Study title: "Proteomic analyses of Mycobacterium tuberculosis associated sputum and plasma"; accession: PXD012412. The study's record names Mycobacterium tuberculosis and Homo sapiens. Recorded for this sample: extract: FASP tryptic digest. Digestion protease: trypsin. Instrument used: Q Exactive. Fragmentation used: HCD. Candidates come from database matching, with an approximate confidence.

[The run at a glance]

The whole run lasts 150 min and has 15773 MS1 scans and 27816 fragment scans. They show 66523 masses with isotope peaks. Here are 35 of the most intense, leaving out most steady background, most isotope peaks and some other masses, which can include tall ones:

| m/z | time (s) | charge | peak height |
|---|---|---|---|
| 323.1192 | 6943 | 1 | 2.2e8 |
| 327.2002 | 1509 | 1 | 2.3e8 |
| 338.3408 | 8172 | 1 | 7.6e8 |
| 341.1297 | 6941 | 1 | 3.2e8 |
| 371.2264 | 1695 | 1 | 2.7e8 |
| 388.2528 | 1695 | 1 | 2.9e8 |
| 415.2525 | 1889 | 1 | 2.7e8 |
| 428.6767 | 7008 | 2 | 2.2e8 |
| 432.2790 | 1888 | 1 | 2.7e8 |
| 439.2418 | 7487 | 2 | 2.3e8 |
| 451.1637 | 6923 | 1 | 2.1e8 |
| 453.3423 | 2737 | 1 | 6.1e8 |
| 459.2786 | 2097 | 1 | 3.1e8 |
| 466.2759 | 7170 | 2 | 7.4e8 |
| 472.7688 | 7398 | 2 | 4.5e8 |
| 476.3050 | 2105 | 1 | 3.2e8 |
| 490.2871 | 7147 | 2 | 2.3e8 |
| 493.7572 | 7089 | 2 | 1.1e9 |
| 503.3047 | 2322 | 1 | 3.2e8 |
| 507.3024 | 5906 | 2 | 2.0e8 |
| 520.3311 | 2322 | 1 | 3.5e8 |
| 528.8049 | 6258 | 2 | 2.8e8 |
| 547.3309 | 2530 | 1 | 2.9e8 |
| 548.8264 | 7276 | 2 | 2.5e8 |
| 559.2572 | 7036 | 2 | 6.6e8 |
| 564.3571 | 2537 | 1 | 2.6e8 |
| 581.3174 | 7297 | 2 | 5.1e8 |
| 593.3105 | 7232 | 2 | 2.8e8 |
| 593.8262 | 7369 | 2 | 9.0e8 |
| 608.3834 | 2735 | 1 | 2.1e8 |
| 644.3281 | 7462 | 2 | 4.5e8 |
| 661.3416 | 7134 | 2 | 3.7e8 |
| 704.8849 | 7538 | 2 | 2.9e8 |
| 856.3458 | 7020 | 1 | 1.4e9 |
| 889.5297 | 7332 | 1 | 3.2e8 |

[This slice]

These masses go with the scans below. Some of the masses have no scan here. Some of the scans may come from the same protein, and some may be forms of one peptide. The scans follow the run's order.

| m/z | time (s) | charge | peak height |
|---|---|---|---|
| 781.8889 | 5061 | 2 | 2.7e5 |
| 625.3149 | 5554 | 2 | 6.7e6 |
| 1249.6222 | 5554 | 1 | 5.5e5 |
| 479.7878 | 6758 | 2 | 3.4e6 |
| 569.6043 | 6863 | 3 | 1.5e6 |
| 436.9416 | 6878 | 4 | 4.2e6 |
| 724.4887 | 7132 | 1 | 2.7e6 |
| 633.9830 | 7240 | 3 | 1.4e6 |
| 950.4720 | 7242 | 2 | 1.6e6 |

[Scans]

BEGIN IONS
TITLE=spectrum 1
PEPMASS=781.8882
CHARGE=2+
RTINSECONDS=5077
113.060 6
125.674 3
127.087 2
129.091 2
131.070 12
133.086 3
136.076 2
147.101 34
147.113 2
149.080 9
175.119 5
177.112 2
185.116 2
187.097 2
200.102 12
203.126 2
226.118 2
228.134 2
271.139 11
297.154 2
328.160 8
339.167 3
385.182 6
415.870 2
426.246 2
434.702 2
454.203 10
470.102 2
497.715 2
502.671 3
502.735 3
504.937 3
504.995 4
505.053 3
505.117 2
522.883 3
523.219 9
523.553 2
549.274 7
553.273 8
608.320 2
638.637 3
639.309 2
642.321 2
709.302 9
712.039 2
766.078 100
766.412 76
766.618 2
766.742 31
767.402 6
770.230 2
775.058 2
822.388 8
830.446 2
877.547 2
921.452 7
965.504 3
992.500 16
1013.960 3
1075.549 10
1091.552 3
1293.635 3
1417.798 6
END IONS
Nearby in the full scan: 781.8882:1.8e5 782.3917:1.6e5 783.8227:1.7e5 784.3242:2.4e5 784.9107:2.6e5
Interpretation: (+43.01)-GVAGGSVAVLC(+57.02)PYNR [0.90]
Protein: Polymeric immunoglobulin receptor (PIGR, P01833)
Marked peaks: imm. Y = 136.076; y1 = 175.119; b2 = 200.102; int VAG = 228.134; b3 = 271.139; b4 = 328.160; b5 = 385.182; b6-18 = 454.203; y4 = 549.274; b7-18 = 553.273; b8 = 642.321; y5 = 709.302; y6 = 822.388; y7 = 921.452; y8 = 992.500; y9 = 1091.552

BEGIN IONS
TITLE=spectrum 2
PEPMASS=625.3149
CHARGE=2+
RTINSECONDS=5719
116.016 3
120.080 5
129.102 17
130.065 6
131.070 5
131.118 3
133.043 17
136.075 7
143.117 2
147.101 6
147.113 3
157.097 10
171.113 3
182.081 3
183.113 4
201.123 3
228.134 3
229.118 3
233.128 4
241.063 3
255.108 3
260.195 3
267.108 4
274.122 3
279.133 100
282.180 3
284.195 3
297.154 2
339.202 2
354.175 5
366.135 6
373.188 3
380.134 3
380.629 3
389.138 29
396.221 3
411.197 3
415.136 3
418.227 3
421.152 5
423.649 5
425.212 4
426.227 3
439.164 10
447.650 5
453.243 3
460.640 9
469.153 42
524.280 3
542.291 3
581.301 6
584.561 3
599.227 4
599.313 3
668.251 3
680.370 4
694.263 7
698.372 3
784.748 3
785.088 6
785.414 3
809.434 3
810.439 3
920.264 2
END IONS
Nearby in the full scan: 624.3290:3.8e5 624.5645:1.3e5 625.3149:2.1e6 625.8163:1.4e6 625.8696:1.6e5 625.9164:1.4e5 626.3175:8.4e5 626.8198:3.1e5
Interpretation: GVAGGSVAVLC(+57.02)PY [0.99]
Protein: Polymeric immunoglobulin receptor (PIGR, P01833)
Marked peaks: a2 = 129.102; imm. C(cam) = 133.043; imm. Y = 136.075; b2 = 157.097; y1 = 182.081; b3 = 228.134; y2 = 279.133; int AVL = 284.195; int VLC(+57.02) = 373.188; b6-18 = 411.197; y3-18 = 421.152; y3 = 439.164; b8-18 = 581.301; b8 = 599.313; b9-18 = 680.370

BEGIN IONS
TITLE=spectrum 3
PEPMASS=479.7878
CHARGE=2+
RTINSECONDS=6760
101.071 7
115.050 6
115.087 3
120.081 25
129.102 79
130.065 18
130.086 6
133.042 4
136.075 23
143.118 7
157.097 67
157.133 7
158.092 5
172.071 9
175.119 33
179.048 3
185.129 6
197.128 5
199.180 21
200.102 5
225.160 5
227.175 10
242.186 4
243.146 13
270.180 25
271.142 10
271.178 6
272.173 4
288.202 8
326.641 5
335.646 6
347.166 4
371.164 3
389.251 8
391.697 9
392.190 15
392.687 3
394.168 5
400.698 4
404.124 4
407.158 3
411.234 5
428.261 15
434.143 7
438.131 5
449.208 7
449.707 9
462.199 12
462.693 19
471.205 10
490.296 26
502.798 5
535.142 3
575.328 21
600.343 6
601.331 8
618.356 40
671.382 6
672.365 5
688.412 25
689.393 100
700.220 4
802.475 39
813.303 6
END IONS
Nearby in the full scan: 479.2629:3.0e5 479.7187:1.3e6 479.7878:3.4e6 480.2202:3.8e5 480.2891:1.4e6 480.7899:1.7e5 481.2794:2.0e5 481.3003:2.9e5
Interpretation: (+43.01)-LLAQTTLR [0.90]
Protein: Stomatin (STOM, P27105) (or a close relative)
Marked peaks: imm. Q = 101.071; a1 = 129.102; b1 = 157.097; int LA-28 = 157.133; y1-17 = 158.092; y1 = 175.119; int LA = 185.129; int AQ = 200.102; a2 = 242.186; b2 = 270.180; y2-17 = 271.178; y2 = 288.202; y3 = 389.251; y4 = 490.296; y5-18 = 600.343; y5-17 = 601.331; y5 = 618.356; y6-17 = 672.365; y6 = 689.393; y7 = 802.475

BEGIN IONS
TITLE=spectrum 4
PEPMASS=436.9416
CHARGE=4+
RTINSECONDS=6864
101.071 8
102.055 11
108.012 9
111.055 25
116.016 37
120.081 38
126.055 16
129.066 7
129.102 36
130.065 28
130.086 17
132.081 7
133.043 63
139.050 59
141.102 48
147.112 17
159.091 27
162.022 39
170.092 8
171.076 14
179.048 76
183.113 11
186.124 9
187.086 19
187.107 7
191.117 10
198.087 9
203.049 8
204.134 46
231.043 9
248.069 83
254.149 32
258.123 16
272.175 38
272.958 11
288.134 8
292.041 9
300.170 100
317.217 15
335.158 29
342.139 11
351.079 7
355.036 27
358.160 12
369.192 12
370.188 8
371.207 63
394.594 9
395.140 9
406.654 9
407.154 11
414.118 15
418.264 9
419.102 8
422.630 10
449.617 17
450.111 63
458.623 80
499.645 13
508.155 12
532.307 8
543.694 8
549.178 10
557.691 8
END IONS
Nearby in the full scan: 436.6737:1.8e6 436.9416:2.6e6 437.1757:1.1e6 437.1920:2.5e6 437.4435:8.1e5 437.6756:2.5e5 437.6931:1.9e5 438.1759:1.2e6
Interpretation: QSSGENC(+57.02)DVVVNTLGK with a calcium ion in place of two protons (+37.947 Da) (unlocalised) [0.40]; none of these [0.60]
Protein: Polymeric immunoglobulin receptor (PIGR, P01833), if the peptide is right
Marked peaks: a1 = 101.071; imm. E = 102.055; y1-18 = 129.102; y1-17 = 130.086; imm. C(cam) = 133.043; y1 = 147.112; y2-18 = 186.124; y2-17 = 187.107; b2-18 = 198.087; y2 = 204.134; y3 = 317.217; b4-18 = 342.139; y4 = 418.264; y5 = 532.307

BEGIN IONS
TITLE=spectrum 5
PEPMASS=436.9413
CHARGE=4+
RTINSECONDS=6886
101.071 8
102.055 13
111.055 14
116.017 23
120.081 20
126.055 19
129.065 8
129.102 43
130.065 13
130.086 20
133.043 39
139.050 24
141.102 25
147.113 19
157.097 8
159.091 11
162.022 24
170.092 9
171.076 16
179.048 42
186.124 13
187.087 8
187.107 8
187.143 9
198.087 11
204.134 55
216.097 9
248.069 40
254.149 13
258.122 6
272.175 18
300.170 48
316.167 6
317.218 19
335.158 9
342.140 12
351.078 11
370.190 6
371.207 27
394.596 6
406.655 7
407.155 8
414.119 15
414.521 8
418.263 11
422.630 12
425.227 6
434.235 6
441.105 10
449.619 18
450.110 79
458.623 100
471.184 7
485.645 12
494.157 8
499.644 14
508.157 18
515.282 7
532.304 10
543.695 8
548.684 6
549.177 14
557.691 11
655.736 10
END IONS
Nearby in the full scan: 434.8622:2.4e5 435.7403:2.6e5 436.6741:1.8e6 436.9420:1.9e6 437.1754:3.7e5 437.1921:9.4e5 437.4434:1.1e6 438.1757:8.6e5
Interpretation: QSSGENC(+57.02)DVVVNTLGK plus a calcium ion in place of two protons (+37.947 Da), site not determined [0.40]; none of these [0.60]
Protein: Polymeric immunoglobulin receptor (PIGR, P01833), if the peptide is right
Marked peaks: a1 = 101.071; imm. E = 102.055; y1-18 = 129.102; y1-17 = 130.086; imm. C(cam) = 133.043; y1 = 147.113; y2-18 = 186.124; y2-17 = 187.107; b2-18 = 198.087; y2 = 204.134; b2 = 216.097; y3 = 317.218; b4-18 = 342.140; y4 = 418.263; b5-18 = 471.184; y5-17 = 515.282; y5 = 532.304

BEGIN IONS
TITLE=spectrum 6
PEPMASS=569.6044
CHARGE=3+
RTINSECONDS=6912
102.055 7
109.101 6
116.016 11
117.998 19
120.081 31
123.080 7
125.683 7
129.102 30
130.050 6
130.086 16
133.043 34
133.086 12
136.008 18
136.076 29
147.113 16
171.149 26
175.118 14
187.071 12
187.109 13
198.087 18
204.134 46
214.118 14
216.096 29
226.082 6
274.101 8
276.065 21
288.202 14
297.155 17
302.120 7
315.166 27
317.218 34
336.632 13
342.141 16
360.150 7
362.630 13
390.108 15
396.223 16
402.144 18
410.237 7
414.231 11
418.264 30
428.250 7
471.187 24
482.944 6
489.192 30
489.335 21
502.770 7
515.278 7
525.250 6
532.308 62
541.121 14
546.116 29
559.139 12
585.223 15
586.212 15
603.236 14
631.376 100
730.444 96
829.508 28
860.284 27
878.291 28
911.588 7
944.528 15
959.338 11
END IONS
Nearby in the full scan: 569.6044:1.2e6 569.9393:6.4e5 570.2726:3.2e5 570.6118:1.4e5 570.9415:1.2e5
Interpretation: QSSGENC(+57.02)DVVVNTLGK [0.99]
Protein: Polymeric immunoglobulin receptor (PIGR, P01833)
Marked peaks: imm. E = 102.055; y1-18 = 129.102; y1-17 = 130.086; imm. C(cam) = 133.043; y1 = 147.113; int GE = 187.071; y2-17 = 187.109; b2-18 = 198.087; y2 = 204.134; int VN = 214.118; b2 = 216.096; int SGE = 274.101; int C(+57.02)D = 276.065; int VNT-18 = 297.155; int VNT = 315.166; y3 = 317.218; b4-18 = 342.141; b4 = 360.150; int NC(+57.02)D = 390.108; int VVNT = 414.231; y4 = 418.264; int VNTL = 428.250; b5-18 = 471.187; b5 = 489.192; y5-17 = 515.278; y5 = 532.308; b6-18 = 585.223; b6-17 = 586.212; b6 = 603.236; y6 = 631.376; y7 = 730.444; y8 = 829.508; b8-18 = 860.284; b8 = 878.291

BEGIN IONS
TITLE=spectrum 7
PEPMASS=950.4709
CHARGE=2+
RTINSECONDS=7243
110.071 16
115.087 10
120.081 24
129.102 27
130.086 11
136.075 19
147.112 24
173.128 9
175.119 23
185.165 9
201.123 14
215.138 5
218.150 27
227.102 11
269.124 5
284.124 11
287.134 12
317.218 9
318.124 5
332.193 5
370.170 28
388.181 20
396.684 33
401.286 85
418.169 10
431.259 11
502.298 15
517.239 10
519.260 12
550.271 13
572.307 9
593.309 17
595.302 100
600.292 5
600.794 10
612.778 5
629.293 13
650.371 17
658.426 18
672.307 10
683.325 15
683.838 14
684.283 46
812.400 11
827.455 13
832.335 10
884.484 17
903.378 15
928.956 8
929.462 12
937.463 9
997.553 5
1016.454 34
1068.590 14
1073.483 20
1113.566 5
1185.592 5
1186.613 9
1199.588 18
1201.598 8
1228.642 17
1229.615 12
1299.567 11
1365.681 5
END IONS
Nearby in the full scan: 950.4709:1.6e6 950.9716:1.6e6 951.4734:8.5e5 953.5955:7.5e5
Interpretation: (+43.01)-GSVTFHC(+57.02)ALGPEVANVAK [0.85]; none of these [0.15]
Protein: Polymeric immunoglobulin receptor (PIGR, P01833)
Marked peaks: imm. H = 110.071; imm. F = 120.081; y1-18 = 129.102; y1-17 = 130.086; y1 = 147.112; y2-17 = 201.123; y2 = 218.150; b3-18 = 269.124; int GPE = 284.124; b3 = 287.134; y3 = 317.218; b4-18 = 370.170; b4 = 388.181; y4 = 431.259; y5 = 502.298; b5-18 = 517.239; b6 = 672.307; y8 = 827.455; b7 = 832.335; y9 = 884.484; b8 = 903.378; y10 = 997.553; b9 = 1016.454; y11 = 1068.590; b10 = 1073.483; y12 = 1228.642; b12 = 1299.567; y13 = 1365.681

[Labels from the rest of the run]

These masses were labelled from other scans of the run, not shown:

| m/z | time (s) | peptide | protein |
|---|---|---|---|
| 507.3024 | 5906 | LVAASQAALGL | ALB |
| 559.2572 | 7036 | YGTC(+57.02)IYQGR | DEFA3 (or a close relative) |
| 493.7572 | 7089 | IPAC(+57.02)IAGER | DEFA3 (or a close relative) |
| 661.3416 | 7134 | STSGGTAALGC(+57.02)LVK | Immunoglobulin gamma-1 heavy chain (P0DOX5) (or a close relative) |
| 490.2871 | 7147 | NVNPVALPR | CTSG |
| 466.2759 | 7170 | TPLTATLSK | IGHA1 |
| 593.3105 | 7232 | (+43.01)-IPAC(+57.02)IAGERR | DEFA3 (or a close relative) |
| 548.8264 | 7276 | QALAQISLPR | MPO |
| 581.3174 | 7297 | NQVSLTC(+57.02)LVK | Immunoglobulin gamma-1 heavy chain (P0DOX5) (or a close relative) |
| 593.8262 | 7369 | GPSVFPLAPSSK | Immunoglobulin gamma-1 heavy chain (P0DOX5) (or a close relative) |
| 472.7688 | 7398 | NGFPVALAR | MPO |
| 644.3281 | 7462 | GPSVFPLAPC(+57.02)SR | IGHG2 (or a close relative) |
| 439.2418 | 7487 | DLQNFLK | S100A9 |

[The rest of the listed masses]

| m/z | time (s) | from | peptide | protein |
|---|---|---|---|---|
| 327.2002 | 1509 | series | likely a PEG-type polymer or detergent, one of a series with steps of C2H4O | - |
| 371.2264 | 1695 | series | likely a PEG-type polymer or detergent, one of a series with steps of C2H4O | - |
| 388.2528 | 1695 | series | likely a PEG-type polymer or detergent, one of a series with steps of C2H4O | - |
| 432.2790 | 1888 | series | likely a PEG-type polymer or detergent, one of a series with steps of C2H4O | - |
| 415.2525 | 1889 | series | likely a PEG-type polymer or detergent, one of a series with steps of C2H4O | - |
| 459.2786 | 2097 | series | likely a PEG-type polymer or detergent, one of a series with steps of C2H4O | - |
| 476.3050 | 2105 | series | likely a PEG-type polymer or detergent, one of a series with steps of C2H4O | - |
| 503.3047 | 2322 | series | likely a PEG-type polymer or detergent, one of a series with steps of C2H4O | - |
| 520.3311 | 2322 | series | likely a PEG-type polymer or detergent, one of a series with steps of C2H4O | - |
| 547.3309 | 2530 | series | likely a PEG-type polymer or detergent, one of a series with steps of C2H4O | - |
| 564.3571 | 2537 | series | likely a PEG-type polymer or detergent, one of a series with steps of C2H4O | - |
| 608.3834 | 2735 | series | likely a PEG-type polymer or detergent, one of a series with steps of C2H4O | - |
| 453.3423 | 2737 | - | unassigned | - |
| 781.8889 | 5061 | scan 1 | (+43.01)-GVAGGSVAVLC(+57.02)PYNR | PIGR |
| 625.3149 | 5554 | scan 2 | GVAGGSVAVLC(+57.02)PY | PIGR |
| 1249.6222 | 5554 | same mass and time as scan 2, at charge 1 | GVAGGSVAVLC(+57.02)PY | PIGR |
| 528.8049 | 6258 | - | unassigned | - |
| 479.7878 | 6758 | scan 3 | (+43.01)-LLAQTTLR | STOM (or a close relative) |
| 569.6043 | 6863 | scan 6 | QSSGENC(+57.02)DVVVNTLGK | PIGR |
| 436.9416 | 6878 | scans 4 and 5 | QSSGENC(+57.02)DVVVNTLGK + a calcium ion in place of two protons (+37.947 Da) (site open) (only a guess) | PIGR, if the peptide is right |
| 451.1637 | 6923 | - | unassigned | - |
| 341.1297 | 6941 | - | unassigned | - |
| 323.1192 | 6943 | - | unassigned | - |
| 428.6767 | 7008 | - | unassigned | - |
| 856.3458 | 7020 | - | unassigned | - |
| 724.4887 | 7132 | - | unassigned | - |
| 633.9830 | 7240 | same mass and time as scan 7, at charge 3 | (+43.01)-GSVTFHC(+57.02)ALGPEVANVAK | PIGR |
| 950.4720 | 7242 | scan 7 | (+43.01)-GSVTFHC(+57.02)ALGPEVANVAK | PIGR |
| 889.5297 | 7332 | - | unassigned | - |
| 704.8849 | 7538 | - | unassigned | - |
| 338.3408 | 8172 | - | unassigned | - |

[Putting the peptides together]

- Scans 1, 2, 6 and 7: 4 peptides of Polymeric immunoglobulin receptor (PIGR, P01833). These scans cover residues 251-268, 273-288 and 361-375 of its 764 residues. Scans 4 and 5 may belong here too.